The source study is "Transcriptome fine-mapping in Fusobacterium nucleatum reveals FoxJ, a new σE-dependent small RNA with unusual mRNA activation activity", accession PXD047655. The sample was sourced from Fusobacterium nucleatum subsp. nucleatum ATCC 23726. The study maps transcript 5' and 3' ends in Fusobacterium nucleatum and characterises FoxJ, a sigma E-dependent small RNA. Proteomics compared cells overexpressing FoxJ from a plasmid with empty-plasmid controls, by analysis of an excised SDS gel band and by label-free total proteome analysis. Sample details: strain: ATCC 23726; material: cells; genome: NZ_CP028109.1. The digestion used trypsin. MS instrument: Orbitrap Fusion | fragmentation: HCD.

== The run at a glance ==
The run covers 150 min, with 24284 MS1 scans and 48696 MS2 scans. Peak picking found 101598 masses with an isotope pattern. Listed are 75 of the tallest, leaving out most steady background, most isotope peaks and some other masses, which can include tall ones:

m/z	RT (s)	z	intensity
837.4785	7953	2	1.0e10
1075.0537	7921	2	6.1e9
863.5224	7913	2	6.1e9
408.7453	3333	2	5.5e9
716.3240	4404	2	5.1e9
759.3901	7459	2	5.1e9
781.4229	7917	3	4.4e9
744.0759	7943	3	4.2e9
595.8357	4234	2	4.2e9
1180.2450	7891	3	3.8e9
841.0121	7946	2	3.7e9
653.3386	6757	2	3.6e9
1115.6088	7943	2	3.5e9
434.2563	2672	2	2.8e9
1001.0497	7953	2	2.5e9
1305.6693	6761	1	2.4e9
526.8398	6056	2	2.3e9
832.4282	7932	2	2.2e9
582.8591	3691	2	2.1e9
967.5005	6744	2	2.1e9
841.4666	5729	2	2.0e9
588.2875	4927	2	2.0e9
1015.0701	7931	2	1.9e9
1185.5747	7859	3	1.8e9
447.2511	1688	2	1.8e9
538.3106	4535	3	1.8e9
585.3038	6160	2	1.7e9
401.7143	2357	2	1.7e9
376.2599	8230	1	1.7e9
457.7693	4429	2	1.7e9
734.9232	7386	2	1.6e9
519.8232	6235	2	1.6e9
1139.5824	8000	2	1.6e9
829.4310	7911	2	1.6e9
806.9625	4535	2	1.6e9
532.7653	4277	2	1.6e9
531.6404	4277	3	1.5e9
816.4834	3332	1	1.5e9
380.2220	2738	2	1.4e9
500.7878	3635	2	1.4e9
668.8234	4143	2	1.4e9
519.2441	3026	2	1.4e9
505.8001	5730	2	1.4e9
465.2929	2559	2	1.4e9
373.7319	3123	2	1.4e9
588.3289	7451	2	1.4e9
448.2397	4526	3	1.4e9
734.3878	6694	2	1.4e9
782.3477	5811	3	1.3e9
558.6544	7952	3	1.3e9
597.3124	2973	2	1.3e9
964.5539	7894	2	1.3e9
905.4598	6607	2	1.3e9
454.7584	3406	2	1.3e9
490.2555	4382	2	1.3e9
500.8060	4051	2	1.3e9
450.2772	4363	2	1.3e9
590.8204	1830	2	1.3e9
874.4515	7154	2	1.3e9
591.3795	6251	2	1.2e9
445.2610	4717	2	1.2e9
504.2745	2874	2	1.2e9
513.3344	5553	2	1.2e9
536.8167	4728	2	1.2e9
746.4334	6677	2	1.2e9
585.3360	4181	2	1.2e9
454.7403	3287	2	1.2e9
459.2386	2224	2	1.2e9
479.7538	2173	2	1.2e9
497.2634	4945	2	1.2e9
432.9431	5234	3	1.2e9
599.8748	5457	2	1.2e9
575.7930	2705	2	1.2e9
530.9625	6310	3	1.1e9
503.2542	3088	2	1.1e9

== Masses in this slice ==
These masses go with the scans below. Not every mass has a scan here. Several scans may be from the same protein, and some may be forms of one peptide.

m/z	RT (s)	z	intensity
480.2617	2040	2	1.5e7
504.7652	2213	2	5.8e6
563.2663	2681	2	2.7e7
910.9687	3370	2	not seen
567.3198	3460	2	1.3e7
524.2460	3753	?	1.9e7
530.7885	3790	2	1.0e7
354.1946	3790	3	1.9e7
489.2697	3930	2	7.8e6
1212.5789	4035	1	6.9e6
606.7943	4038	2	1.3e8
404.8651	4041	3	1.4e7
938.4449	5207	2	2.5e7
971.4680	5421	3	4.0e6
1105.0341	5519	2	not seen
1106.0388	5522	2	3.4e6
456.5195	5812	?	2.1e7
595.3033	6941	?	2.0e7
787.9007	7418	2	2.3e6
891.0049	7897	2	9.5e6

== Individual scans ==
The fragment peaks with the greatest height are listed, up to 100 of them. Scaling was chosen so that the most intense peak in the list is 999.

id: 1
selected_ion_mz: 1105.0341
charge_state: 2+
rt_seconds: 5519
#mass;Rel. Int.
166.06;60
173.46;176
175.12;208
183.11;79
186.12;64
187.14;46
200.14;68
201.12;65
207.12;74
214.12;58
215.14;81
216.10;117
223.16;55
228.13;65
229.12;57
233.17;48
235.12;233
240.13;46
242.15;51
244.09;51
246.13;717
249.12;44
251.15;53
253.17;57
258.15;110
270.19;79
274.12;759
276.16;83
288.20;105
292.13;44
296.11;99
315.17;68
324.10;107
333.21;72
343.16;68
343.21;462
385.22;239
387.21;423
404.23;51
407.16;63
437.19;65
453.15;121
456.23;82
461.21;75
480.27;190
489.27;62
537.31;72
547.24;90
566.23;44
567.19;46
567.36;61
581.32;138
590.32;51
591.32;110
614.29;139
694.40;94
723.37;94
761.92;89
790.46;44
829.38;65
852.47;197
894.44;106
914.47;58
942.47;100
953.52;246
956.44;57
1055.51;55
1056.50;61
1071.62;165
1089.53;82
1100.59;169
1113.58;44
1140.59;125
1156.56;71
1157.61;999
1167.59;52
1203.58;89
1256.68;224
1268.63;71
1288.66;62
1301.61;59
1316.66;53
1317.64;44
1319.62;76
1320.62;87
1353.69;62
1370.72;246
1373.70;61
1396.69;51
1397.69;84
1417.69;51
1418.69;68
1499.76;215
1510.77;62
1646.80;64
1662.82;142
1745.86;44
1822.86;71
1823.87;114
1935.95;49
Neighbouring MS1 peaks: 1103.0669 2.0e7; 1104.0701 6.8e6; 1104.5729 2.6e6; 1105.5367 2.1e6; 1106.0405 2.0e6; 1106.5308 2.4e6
Ions assigned: y1 +R 175.12 | y3 +PA 343.21 | y4 +H 480.27 | y5 +T 581.32 | y6 +L 694.40 | y8 +GT 852.47 | y9 +T 953.52 | y10 +F 1100.59 | y11 +G 1157.61 | y12 +V 1256.68 | y13 +N 1370.72 | y14 +E 1499.76 | y15 +Y 1662.82 | y16 +C[+57.0215] 1822.86 | y17 +L 1935.95 | b2 +C[+57.0215]L 274.12 | b3 +L 387.21 | b4 +C[+57.0215] 547.24 | y11-NH3 1140.59 | y13-NH3 1353.69 | a2 246.13 | int(NV-CO) 186.12 | int(TL-CO) 187.14 | int(HP-CO) 207.12 | int(NV) 214.12 | int(TL) 215.14 | int(EN-CO) 216.10 | int(HP) 235.12 | int(EN) 244.09 | int(FT) 249.12 | int(C[+57.0215]Y-CO) 296.11 | int(C[+57.0215]Y) 324.10 | int(ENV) 343.16 | int(YEN) 407.16 | int(LC[+57.0215]Y) 437.19 | int(C[+57.0215]YE) 453.15 | int(LC[+57.0215]YE) 566.23 | int(C[+57.0215]YEN) 567.19 | y16 13C 1823.87
Interpretation: C[+57.0215]LLC[+57.0215]YENVGFTGTLTHPAR (99%)
From: a variant or close relative of Galactose-1-phosphate uridylyltransferase (galT, Q8RHC9)

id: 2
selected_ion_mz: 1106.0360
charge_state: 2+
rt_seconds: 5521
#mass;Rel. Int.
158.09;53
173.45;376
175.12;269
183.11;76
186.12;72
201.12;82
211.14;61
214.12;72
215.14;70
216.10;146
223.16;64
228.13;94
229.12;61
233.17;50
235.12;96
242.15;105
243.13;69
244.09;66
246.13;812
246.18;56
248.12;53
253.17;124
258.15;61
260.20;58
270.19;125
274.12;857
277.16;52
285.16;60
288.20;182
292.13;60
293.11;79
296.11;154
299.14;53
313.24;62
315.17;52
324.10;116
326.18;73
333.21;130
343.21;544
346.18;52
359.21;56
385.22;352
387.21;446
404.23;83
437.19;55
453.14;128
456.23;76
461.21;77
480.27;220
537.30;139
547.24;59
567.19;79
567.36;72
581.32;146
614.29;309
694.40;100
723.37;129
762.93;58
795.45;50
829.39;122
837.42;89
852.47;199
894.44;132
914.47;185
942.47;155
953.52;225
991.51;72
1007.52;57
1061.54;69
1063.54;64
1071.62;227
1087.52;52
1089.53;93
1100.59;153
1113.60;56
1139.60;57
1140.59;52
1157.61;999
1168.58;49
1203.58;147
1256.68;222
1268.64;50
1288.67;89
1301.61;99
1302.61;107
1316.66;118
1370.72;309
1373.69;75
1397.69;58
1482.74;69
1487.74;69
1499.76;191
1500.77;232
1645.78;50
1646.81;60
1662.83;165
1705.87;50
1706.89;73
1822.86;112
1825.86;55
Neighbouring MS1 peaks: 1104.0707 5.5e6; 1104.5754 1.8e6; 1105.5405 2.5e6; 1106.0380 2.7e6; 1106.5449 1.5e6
Ions assigned: y1 +R 175.12 | y3 +PA 343.21 | y4 +H 480.27 | y5 +T 581.32 | y6 +L 694.40 | y7 +T 795.45 | y8 +G 852.47 | y9 +T 953.52 | y10 +F 1100.59 | y11 +G 1157.61 | y12 +V 1256.68 | y13 +N 1370.72 | y14 +E 1499.76 | y15 +Y 1662.83 | y16 +C[+57.0215] 1822.86 | b2 +C[+57.0215]L 274.12 | b3 +L 387.21 | b4 +C[+57.0215] 547.24 | y1-NH3 158.09 | y3-NH3 326.18 | y11-H2O 1139.60 | y11-NH3 1140.59 | y14-NH3 1482.74 | a2 246.13 | a3 359.21 | int(NV-CO) 186.12 | int(NV) 214.12 | int(TL) 215.14 | int(EN-CO) 216.10 | int(HP) 235.12 | int(EN) 244.09 | int(YE) 293.11 | int(C[+57.0215]Y-CO) 296.11 | int(C[+57.0215]Y) 324.10 | int(LC[+57.0215]Y) 437.19 | int(C[+57.0215]YE) 453.14 | int(C[+57.0215]YEN) 567.19 | y14 13C 1500.77
Interpretation: C[+57.0215]LLC[+57.0215]YENVGFTGTLTHPAR via the M+2 peak (99%)
From: a variant or close relative of Galactose-1-phosphate uridylyltransferase (galT, Q8RHC9)

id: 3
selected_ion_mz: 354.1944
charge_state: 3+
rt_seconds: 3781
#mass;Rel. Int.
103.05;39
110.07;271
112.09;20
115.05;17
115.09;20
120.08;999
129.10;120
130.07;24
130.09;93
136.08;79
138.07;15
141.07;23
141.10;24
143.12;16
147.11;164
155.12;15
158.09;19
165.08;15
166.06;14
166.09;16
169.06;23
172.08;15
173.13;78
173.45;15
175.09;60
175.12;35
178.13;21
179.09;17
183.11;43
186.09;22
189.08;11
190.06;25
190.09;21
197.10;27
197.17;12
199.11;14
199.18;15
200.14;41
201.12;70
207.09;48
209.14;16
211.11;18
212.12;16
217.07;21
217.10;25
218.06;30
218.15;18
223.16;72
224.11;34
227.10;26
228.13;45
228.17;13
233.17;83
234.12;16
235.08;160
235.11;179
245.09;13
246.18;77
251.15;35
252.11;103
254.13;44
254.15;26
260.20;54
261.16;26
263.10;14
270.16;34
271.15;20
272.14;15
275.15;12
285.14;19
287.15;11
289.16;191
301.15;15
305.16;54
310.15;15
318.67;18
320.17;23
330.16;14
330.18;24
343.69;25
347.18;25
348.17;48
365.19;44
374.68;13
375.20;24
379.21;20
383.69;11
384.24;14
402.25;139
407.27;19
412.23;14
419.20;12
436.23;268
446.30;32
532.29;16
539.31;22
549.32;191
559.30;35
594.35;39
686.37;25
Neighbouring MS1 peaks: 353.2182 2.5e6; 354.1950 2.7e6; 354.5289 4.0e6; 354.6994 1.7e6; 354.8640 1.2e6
Ions assigned: y1 +F 166.09 | y3 +GR 379.21 | y4 +G 436.23 | y5 +I 549.32 | y6 +H 686.37 | y6 2+ 343.69 | b2 +FI 261.16 | b3 +N 375.20 | y2-NH3 305.16 | y4-NH3 419.20 | y5-NH3 532.29 | a2 233.17 | int(IGG) 228.13 | int(GGR) 271.15 | int(INH) 365.19 | int(IGGR) 384.24 | H immonium 110.07 | R-NH3 immonium 112.09 | F immonium 120.08
Interpretation: FINHIGGRF (99%)
From: Galactose-1-phosphate uridylyltransferase (galT, Q8RHC9)

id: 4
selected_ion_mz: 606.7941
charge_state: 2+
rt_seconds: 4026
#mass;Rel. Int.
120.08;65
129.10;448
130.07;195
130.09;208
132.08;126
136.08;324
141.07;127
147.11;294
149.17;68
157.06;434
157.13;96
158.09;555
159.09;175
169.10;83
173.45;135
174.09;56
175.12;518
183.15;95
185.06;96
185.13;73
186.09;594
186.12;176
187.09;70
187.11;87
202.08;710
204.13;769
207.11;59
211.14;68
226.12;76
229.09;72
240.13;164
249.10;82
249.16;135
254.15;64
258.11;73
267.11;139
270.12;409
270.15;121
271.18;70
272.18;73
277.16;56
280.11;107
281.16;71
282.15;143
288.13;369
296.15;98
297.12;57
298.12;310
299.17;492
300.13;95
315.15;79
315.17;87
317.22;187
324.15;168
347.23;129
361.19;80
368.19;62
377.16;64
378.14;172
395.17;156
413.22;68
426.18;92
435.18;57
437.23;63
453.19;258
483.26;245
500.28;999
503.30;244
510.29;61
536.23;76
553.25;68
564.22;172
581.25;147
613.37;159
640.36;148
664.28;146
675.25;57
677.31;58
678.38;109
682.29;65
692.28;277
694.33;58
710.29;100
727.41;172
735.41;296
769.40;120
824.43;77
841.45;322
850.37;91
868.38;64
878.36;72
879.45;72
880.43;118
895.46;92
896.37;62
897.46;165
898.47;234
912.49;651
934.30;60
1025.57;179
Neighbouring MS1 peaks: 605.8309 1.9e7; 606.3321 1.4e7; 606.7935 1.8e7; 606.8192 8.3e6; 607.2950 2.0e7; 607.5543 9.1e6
Ions assigned: y1 +K 147.11 | y2 +G 204.13 | y3 +I 317.22 | y4 +W 503.30 | y5 +H 640.36 | y6 +E 769.40 | y7 +Q 897.46 | b5 710.29 | b6 +W 896.37 | y1-H2O 129.10 | y1-NH3 130.09 | y2-H2O 186.12 | y2-NH3 187.11 | y7-H2O 879.45 | y7-NH3 880.43 | b2-H2O 298.12 | b3-H2O 426.18 | b5-H2O 692.28 | b6-H2O 878.36 | a2 288.13 | a5 682.29 | a6 868.38 | int(QEH-H2O) 377.16 | int(QEH) 395.17 | int(EHW-H2O) 435.18 | int(HWI) 437.23 | int(EHW) 453.19 | int(WQEH) 581.25 | W immonium 159.09
Interpretation: EWQEHWIGK (99%)
From: Ion-translocating oxidoreductase complex subunit G (rnfG, D5RF78)
Likely co-fragmented peptide: NALANNIPIDR (2+), giving y1 175.12 | b2 186.09 | b3 299.17 | y4 500.28 | y5 613.37 | y6 727.41 | y7 841.45 | y8 912.49 | y9 1025.57

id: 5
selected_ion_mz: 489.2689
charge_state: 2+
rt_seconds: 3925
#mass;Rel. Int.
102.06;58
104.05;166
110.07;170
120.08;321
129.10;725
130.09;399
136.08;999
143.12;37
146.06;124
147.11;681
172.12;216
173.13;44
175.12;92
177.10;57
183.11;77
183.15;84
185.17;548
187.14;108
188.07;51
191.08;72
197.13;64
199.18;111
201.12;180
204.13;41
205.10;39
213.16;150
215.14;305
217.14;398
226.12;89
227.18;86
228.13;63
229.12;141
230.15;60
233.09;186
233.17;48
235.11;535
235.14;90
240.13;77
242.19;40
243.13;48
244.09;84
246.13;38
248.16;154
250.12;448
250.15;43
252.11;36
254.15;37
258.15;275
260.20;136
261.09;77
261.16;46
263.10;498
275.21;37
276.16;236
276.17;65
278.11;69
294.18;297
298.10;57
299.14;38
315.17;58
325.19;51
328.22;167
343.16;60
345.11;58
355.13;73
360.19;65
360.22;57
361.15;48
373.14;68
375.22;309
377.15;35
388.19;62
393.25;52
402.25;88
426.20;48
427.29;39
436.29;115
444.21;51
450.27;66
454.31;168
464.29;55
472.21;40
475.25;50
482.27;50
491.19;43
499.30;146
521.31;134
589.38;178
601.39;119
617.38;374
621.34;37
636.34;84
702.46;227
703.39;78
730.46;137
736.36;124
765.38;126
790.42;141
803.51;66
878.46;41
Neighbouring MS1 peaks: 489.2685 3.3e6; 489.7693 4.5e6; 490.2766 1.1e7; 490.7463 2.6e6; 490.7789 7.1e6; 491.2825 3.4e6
Ions assigned: y1 +K 147.11 | y2 +F 294.18 | y3 +V 393.25 | y4 +G 450.27 | y5 +A 521.31 | y5 2+ 261.16 | y6 +D 636.34 | y7 +E 765.38 | y8 +L 878.46 | b2 +VL 213.16 | y1-H2O 129.10 | y1-NH3 130.09 | y2-H2O 276.17 | a2 185.17 | int(AGV) 228.13 | int(DAG) 244.09 | int(DAGV) 343.16 | int(EDAG) 373.14 | E immonium 102.06 | F immonium 120.08
Interpretation: VLEDAGVFK (99%)
From: Galactose-1-phosphate uridylyltransferase (galT, Q8RHC9)

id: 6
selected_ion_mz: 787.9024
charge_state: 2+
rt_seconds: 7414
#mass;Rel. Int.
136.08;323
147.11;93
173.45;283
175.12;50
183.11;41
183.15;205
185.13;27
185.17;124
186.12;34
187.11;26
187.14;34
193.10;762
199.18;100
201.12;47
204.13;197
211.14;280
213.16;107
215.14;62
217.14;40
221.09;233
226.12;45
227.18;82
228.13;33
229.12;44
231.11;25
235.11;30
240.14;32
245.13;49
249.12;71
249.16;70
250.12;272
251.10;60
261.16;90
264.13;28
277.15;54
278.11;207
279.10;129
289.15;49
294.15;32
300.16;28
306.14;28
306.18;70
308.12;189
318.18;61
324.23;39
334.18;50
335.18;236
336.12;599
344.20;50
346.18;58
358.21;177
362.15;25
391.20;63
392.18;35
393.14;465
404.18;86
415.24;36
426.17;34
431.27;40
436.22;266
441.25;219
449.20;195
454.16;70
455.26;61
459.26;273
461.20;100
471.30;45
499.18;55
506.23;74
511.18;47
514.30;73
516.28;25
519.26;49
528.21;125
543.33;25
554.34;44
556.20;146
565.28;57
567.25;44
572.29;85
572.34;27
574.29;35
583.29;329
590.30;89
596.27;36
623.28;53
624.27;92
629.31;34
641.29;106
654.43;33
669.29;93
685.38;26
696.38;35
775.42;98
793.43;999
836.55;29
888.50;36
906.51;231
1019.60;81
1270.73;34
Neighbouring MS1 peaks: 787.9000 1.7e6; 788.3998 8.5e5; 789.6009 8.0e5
Ions assigned: nothing assigned
Interpretation: unidentified

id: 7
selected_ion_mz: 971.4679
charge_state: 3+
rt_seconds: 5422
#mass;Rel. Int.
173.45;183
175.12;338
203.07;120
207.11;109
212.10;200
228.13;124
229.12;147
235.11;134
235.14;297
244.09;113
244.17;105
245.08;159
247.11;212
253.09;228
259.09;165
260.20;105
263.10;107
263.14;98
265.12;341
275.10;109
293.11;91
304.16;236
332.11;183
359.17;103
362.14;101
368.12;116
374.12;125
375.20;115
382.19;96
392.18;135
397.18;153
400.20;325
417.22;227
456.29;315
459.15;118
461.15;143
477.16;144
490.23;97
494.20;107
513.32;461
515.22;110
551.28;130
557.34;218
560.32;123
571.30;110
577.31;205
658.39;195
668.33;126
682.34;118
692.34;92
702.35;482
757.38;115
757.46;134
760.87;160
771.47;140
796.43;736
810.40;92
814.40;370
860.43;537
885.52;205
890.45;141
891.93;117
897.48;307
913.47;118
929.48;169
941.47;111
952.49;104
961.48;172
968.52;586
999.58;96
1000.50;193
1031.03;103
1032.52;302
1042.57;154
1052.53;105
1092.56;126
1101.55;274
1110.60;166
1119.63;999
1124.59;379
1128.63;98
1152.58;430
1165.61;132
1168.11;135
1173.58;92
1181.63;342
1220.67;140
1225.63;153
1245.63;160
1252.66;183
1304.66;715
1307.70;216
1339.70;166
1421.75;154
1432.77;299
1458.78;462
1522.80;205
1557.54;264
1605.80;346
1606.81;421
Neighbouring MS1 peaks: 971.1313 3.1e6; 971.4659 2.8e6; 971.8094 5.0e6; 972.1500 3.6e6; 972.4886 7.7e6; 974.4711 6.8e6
Ions assigned: y1 +R 175.12 | y4 +PIA 456.29 | y5 +T 557.34 | y7 +TI 771.47 | y8 +N 885.52 | y10 +PH 1119.63 | y10 2+ 560.32 | y11 +T 1220.67 | y12 +S 1307.70 | y13 +N 1421.75 | y14 +T 1522.80 | y17 2+ +FAY 952.49 | b2 +EY 293.11 | b2-H2O 275.10 | b3-H2O 362.14 | b4-H2O 477.16 | a2 265.12
Interpretation: EYSDEEVGVFAYTNSTPHNTITPIAR via the M+1 peak (90%)
From: Galactose-1-phosphate uridylyltransferase (galT, Q8RHC9)

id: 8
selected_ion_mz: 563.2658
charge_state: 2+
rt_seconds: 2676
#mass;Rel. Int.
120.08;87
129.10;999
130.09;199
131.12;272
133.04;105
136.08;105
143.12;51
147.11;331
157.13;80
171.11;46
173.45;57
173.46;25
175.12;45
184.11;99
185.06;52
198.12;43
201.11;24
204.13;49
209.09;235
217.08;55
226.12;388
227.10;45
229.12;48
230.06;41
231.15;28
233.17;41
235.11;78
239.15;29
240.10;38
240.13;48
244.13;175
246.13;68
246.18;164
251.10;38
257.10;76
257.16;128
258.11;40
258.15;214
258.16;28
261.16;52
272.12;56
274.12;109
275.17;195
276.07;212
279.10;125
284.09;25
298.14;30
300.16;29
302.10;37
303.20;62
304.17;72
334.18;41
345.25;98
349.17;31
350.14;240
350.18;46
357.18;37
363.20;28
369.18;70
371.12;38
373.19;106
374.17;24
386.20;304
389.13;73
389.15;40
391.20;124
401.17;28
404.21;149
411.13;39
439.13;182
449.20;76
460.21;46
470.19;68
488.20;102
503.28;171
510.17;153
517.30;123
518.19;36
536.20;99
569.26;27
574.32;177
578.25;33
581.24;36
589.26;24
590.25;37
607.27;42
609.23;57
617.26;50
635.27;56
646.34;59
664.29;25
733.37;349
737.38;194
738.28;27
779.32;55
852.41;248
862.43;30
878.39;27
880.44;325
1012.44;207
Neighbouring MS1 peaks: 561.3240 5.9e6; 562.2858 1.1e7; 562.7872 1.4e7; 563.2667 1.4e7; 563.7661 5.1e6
Ions assigned: y1 +K 147.11 | y2 +Q 275.17 | y3 +E 404.21 | y4 +V 503.28 | y5 +A 574.32 | y6 +Y 737.38 | y7 +D 852.41 | y8 +C[+57.0215] 1012.44 | b2 +IC[+57.0215] 274.12 | b3 +D 389.15 | y1-H2O 129.10 | y1-NH3 130.09 | y2-H2O 257.16 | y2-NH3 258.15 | y3-H2O 386.20 | a2 246.13 | int(AVE) 300.16 | int(YAV) 334.18 | int(DYA) 350.14 | int(VEQ) 357.18 | int(C[+57.0215]DY) 439.13 | int(DYAV) 449.20 | int(C[+57.0215]DYA) 510.17 | C(cam) immonium 133.04 | Y immonium 136.08
Interpretation: IC[+57.0215]DYAVEQK (99%)
From: Galactose-1-phosphate uridylyltransferase (galT, Q8RHC9)
Likely co-fragmented peptide: DKFSEGDVVK (2+), giving b2 244.13 | y2 246.18 | y3 345.25 | b3 391.20 | y5 517.30 | b5 607.27 | y6 646.34 | b6 664.29 | y7 733.37 | b7 779.32 | b8 878.39 | y8 880.44

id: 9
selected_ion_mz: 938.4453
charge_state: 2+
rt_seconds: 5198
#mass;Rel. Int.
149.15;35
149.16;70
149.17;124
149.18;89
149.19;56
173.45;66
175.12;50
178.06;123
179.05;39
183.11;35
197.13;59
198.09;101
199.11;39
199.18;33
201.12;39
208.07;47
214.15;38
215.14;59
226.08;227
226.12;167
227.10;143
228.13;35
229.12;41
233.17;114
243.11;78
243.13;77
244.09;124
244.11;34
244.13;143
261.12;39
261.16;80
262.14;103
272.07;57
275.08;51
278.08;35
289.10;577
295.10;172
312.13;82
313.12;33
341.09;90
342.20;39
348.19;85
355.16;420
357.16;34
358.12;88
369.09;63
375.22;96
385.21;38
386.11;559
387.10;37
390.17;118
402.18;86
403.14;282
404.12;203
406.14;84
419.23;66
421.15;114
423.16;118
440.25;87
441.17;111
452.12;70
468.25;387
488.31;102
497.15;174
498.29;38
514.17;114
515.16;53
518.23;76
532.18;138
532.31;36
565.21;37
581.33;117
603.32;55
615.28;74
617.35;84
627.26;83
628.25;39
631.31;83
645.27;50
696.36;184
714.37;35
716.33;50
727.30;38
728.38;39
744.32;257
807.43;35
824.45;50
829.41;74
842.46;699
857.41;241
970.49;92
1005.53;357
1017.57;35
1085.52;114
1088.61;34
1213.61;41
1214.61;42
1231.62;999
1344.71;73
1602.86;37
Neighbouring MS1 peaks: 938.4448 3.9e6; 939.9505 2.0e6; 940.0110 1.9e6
Ions assigned: y2 +DK 262.14 | y3 +L 375.22 | y4 +I 488.31 | y5 +E 617.35 | y7 +PQ 842.46 | y8 +Y 1005.53 | y10 +PE 1231.62 | y11 +I 1344.71 | b2 +EN 244.09 | b3 +C[+57.0215] 404.12 | b4 +Q 532.18 | b5 +I 645.27 | y2-H2O 244.13 | y6-NH3 728.38 | y7-H2O 824.45 | y10-H2O 1213.61 | b2-H2O 226.08 | b3-H2O 386.11 | b3-NH3 387.10 | b4-H2O 514.17 | b4-NH3 515.16 | b5-H2O 627.26 | b5-NH3 628.25 | int(ILD) 342.20 | int(PQE) 355.16 | int(PEY) 390.17 | int(C[+57.0215]QI) 402.18 | int(NC[+57.0215]Q) 403.14 | int(QIPE) 468.25 | int(EYPQ) 518.23 | int(PQEIL) 581.33 | int(PEYPQ) 615.28 | int(PQEILD) 696.36 | int(PEYPQE) 744.32 | y10-H2O 13C 1214.61
Interpretation: ENC[+57.0215]QIPEYPQEILDK (99%)
From: Galactose-1-phosphate uridylyltransferase (galT, Q8RHC9)

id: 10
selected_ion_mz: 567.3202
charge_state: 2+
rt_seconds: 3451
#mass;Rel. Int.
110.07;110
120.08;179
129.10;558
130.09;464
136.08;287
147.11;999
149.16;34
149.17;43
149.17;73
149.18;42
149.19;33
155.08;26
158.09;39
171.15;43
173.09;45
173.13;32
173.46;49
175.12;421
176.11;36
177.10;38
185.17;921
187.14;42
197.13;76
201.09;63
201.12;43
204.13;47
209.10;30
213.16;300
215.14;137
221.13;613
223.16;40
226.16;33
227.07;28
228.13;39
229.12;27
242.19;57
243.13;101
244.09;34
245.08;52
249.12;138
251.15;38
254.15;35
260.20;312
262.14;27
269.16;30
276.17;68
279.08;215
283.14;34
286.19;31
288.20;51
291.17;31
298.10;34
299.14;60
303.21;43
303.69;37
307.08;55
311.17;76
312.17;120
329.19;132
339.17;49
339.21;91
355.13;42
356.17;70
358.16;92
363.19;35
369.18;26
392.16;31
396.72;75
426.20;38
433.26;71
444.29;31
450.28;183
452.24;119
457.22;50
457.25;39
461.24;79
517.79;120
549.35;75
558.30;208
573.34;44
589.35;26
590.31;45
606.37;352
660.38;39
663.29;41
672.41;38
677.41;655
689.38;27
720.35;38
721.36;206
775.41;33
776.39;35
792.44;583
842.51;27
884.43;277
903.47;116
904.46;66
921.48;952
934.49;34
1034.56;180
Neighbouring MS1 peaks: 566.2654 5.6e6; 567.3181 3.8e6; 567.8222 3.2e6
Against scan 5, this peptide measures about 156.10 Da heavier. Shared peaks include scan 5's b2. Shifted by that mass: that scan's y1 to 303.21 (y2 here), y2 to 450.28 (y3 here), y3 to 549.35 (y4 here), y4 to 606.37 (y5 here), y5 to 677.41 (y6 here).
Ions assigned: y1 +R 175.12 | y2 +K 303.21 | y3 +F 450.28 | y4 +V 549.35 | y5 +G 606.37 | y5 2+ 303.69 | y6 +A 677.41 | y6 2+ 339.21 | y7 +D 792.44 | y7 2+ 396.72 | y8 +E 921.48 | y8 2+ 461.24 | y9 +L 1034.56 | y9 2+ 517.79 | b2 +VL 213.16 | y1-NH3 158.09 | y2-NH3 286.19 | y3-NH3 433.26 | y5-NH3 589.35 | y6-NH3 660.38 | y7-NH3 775.41 | y8-H2O 903.47 | y8-NH3 904.46 | y8-H2O 2+ 452.24 | a2 185.17 | int(LE-CO) 215.14 | int(ED-H2O) 227.07 | int(AGV) 228.13 | int(LE) 243.13 | int(DAG) 244.09 | int(ED) 245.08 | int(FK) 276.17 | int(LED) 358.16 | F immonium 120.08
Interpretation: VLEDAGVFKR (99%)
From: Galactose-1-phosphate uridylyltransferase (galT, Q8RHC9)
Likely co-fragmented peptide: TFYYTQPGR (2+), giving b2 249.12 | y3 329.19 | y4 457.25 | y5 558.30 | y6 721.36 | y7 884.43

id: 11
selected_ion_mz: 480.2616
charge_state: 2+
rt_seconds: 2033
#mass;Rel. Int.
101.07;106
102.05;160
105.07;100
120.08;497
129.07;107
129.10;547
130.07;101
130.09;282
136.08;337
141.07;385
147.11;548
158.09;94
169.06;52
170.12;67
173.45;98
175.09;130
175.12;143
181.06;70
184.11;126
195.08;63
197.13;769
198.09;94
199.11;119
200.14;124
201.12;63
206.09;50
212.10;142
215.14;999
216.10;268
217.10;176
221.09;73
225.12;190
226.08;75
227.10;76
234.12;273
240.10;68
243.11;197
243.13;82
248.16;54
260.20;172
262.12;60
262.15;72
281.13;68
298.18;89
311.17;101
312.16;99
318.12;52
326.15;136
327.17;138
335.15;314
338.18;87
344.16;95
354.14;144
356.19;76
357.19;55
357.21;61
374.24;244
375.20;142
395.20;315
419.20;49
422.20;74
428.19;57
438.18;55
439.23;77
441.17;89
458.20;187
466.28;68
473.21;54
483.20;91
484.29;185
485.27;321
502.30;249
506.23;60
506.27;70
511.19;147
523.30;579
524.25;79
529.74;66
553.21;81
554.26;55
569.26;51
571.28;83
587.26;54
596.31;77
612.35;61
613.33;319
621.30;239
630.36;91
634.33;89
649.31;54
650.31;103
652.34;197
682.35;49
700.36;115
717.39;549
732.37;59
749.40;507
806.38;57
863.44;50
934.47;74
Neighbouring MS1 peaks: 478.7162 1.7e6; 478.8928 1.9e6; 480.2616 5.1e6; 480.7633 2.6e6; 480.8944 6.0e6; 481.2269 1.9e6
Ions assigned: y1 +K 147.11 | y2 +I 260.20 | y3 +N 374.24 | y4 +Q 502.30 | y5 +Q 630.36 | y6 +S 717.39 | b2 +EL 243.13 | y1-H2O 129.10 | y1-NH3 130.09 | y3-NH3 357.21 | y4-H2O 484.29 | y4-NH3 485.27 | y5-NH3 613.33 | y6-NH3 700.36 | b2-H2O 225.12 | b3-H2O 312.16 | b5-NH3 569.26 | a1 102.05 | a2 215.14 | int(SQQ-H2O) 326.15 | int(SQQ) 344.16 | int(QNI) 356.19 | int(SQQN) 458.20 | Q immonium 101.07
Interpretation: ELSQQNIK (98%)
From: Galactose-1-phosphate uridylyltransferase (galT, Q8RHC9)

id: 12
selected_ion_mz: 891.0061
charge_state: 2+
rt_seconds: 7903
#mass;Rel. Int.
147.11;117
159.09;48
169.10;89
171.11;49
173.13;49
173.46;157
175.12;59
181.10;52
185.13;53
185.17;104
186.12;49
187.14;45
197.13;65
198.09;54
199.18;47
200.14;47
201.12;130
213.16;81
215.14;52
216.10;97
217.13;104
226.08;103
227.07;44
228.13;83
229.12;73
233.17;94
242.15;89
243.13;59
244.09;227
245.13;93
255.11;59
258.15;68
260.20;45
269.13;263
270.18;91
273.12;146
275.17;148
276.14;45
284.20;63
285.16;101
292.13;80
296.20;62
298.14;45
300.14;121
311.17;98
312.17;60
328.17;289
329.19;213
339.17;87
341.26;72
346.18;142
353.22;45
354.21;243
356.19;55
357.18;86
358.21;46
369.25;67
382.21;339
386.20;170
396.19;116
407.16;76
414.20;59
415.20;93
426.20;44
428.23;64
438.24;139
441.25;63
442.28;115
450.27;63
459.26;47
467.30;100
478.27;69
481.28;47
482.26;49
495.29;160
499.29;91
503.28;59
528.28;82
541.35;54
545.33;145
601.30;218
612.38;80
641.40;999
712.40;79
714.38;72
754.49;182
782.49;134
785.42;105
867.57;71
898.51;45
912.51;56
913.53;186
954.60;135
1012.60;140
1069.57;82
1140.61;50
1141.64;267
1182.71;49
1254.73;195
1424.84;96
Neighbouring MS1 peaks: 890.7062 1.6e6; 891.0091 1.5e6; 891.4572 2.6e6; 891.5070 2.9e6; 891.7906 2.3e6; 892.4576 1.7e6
Ions assigned: y1 +R 175.12 | y3 +PG 329.19 | y4 +L 442.28 | y5 +V 541.35 | y6 +A 612.38 | y8 +GL 782.49 | y9 +M 913.53 | y10 +V 1012.60 | y11 +E 1141.64 | y12 +I 1254.73 | y14 +GL 1424.84 | b2 +EN 244.09 | b3 +I 357.18 | b4 +G 414.20 | y3-NH3 312.17 | b2-H2O 226.08 | b2-NH3 227.07 | b3-H2O 339.17 | b4-H2O 396.19 | a2 216.10 | a4 386.20 | int(GLA) 242.15 | int(IGL) 284.20 | int(NIG) 285.16
Interpretation: ENIGLIEVMGLAVLPGR (99%)
From: Galactose-1-phosphate uridylyltransferase (galT, Q8RHC9)

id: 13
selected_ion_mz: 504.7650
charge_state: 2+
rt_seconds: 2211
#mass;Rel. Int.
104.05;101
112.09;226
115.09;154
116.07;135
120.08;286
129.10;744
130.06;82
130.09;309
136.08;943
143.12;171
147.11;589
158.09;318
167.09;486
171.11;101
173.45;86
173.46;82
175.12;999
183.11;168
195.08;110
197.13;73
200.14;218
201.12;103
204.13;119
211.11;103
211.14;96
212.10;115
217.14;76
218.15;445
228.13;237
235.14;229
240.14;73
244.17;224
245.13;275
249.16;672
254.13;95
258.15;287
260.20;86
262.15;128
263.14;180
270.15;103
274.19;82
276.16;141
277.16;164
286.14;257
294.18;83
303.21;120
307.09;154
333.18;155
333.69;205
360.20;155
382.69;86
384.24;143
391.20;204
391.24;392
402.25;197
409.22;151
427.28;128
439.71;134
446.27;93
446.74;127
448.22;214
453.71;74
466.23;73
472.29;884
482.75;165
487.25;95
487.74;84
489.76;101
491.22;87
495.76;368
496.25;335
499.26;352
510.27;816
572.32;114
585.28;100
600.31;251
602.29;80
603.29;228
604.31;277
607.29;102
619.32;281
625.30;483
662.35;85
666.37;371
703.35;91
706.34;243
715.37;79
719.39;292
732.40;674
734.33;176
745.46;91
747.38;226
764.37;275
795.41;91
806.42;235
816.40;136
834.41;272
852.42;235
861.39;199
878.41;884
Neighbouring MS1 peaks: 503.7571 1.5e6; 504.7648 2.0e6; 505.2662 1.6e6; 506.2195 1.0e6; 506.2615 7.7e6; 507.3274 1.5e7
Ions assigned: y1 +R 175.12 | y2 +S 262.15 | y3 +F 409.22 | y4 +T 510.27 | y5 +D 625.30 | y6 2+ +R 391.20 | y7 2+ +N 448.22 | b2 +IN 228.13 | b3 +R 384.24 | b4 +D 499.26 | b5 +T 600.31 | b6 +F 747.38 | b7 +S 834.41 | y1-NH3 158.09 | y2-NH3 245.13 | y5-H2O 607.29 | y6-NH3 764.37 | y6-NH3 2+ 382.69 | y7-NH3 878.41 | y7-NH3 2+ 439.71 | b2-NH3 211.11 | b7-H2O 816.40 | a2 200.14 | a5 572.32 | a6 719.39 | a7 806.42 | p-H2O 2+ 495.76 | p-NH3 2+ 496.25 | R-NH3 immonium 112.09 | F immonium 120.08
Interpretation: INRDTFSR (99%)
From: Galactose-1-phosphate uridylyltransferase (galT, Q8RHC9)

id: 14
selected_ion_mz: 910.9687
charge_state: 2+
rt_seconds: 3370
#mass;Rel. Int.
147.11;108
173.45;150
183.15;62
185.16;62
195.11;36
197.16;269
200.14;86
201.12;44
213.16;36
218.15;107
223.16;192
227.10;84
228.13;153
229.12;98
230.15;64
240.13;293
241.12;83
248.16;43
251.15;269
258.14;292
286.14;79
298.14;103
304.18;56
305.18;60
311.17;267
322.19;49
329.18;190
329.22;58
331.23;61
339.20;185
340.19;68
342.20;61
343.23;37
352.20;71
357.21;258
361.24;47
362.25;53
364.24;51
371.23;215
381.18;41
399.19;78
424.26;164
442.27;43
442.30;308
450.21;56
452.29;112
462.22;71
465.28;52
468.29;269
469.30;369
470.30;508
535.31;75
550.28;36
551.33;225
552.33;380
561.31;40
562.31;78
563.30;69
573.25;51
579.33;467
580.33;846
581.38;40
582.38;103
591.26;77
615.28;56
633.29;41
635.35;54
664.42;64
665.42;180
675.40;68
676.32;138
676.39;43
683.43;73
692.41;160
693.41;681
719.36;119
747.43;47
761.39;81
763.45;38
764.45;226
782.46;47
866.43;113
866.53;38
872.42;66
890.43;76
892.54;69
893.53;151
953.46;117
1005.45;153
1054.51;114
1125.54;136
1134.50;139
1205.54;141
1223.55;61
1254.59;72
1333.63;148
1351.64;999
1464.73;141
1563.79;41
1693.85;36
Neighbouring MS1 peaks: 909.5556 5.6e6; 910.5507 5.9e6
Ions assigned: y1 +K 147.11 | y2 +A 218.15 | y4 +DE 462.22 | y5 +E 591.26 | y6 +K 719.36 | y7 +F 866.43 | y8 +S 953.46 | y9 +T 1054.51 | y10 +A 1125.54 | y11 +E 1254.59 | y12 +P 1351.64 | y12 2+ 676.32 | y13 +L 1464.73 | y14 +V 1563.79 | b2 +KE 258.14 | b3 +V 357.21 | b4 +L 470.30 | y2-H2O 200.14 | y2-NH3 201.12 | y3-H2O 329.18 | y5-H2O 573.25 | y12-H2O 1333.63 | b2-H2O 240.13 | b2-NH3 241.12 | b3-H2O 339.20 | b3-NH3 340.19 | b4-H2O 452.29 | a2 230.15 | a3 329.22 | a4 442.30 | int(PEA) 298.14 | int(EVL) 342.20 | int(PEAT) 399.19 | int(PEATSF) 633.29
Interpretation: KEVLPEATSFKEDEAK (99%)
From: Ion-translocating oxidoreductase complex subunit G (rnfG, D5RF78)

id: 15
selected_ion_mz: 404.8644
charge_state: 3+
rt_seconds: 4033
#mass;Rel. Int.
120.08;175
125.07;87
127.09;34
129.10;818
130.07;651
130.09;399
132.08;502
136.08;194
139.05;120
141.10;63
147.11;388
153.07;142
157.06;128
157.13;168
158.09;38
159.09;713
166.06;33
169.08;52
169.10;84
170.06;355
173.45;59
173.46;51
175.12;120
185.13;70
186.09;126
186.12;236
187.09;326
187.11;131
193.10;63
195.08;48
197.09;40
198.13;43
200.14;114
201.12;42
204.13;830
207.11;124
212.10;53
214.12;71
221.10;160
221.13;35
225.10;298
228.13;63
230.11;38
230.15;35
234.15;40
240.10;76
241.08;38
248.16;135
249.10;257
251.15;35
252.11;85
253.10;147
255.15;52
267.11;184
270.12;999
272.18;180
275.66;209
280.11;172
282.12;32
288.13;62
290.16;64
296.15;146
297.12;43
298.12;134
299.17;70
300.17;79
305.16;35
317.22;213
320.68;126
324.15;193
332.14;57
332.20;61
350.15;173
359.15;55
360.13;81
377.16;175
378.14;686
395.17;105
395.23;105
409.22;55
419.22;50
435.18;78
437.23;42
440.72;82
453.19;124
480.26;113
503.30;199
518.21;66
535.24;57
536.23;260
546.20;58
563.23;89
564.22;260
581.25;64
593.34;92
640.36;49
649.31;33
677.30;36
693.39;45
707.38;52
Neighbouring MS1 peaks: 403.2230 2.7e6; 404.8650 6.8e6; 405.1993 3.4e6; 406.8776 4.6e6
Same neutral mass as scan 4, in a different charge state and at about the same time. The peaks in common include scan 4's y1, y2, y3, y4 and y5.
Ions assigned: y1 +K 147.11 | y2 +G 204.13 | y3 +I 317.22 | y4 +W 503.30 | y5 +H 640.36 | y5 2+ 320.68 | y1-H2O 129.10 | y1-NH3 130.09 | y2-H2O 186.12 | y2-NH3 187.11 | y7-NH3 2+ 440.72 | b2-H2O 298.12 | a2 288.13 | int(QEH-H2O) 377.16 | int(QEH) 395.17 | int(EHW-H2O) 435.18 | int(HWI) 437.23 | int(EHW) 453.19 | int(WQEH) 581.25 | W immonium 159.09
Interpretation: EWQEHWIGK (98%)
From: Ion-translocating oxidoreductase complex subunit G (rnfG, D5RF78)

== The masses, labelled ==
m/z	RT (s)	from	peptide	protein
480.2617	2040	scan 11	ELSQQNIK	galT
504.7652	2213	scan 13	INRDTFSR	galT
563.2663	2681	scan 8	IC[+57.0215]DYAVEQK	galT
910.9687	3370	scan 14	KEVLPEATSFKEDEAK	rnfG
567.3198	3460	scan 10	VLEDAGVFKR	galT
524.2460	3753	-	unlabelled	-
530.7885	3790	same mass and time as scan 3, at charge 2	FINHIGGRF	galT
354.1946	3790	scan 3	FINHIGGRF	galT
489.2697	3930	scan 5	VLEDAGVFK	galT
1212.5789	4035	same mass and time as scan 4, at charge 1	EWQEHWIGK	rnfG
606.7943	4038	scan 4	EWQEHWIGK	rnfG
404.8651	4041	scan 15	EWQEHWIGK	rnfG
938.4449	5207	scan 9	ENC[+57.0215]QIPEYPQEILDK	galT
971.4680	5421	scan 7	EYSDEEVGVFAYTNSTPHNTITPIAR via the M+1 peak	galT
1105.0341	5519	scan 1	C[+57.0215]LLC[+57.0215]YENVGFTGTLTHPAR	a variant or close relative of galT
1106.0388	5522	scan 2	C[+57.0215]LLC[+57.0215]YENVGFTGTLTHPAR via the M+2 peak	a variant or close relative of galT
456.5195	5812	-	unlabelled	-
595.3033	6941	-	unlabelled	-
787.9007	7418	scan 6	unlabelled	-
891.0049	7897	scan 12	ENIGLIEVMGLAVLPGR	galT

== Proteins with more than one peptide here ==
- Scans 1, 2, 3, 5, 7, 8, 9, 10, 11, 12 and 13: 10 peptides of Galactose-1-phosphate uridylyltransferase (galT, Q8RHC9) or of its close relatives.
- Scans 4, 14 and 15: 2 peptides of Ion-translocating oxidoreductase complex subunit G (rnfG, D5RF78). These scans cover residues 47-62 and 129-137 of its 177 residues.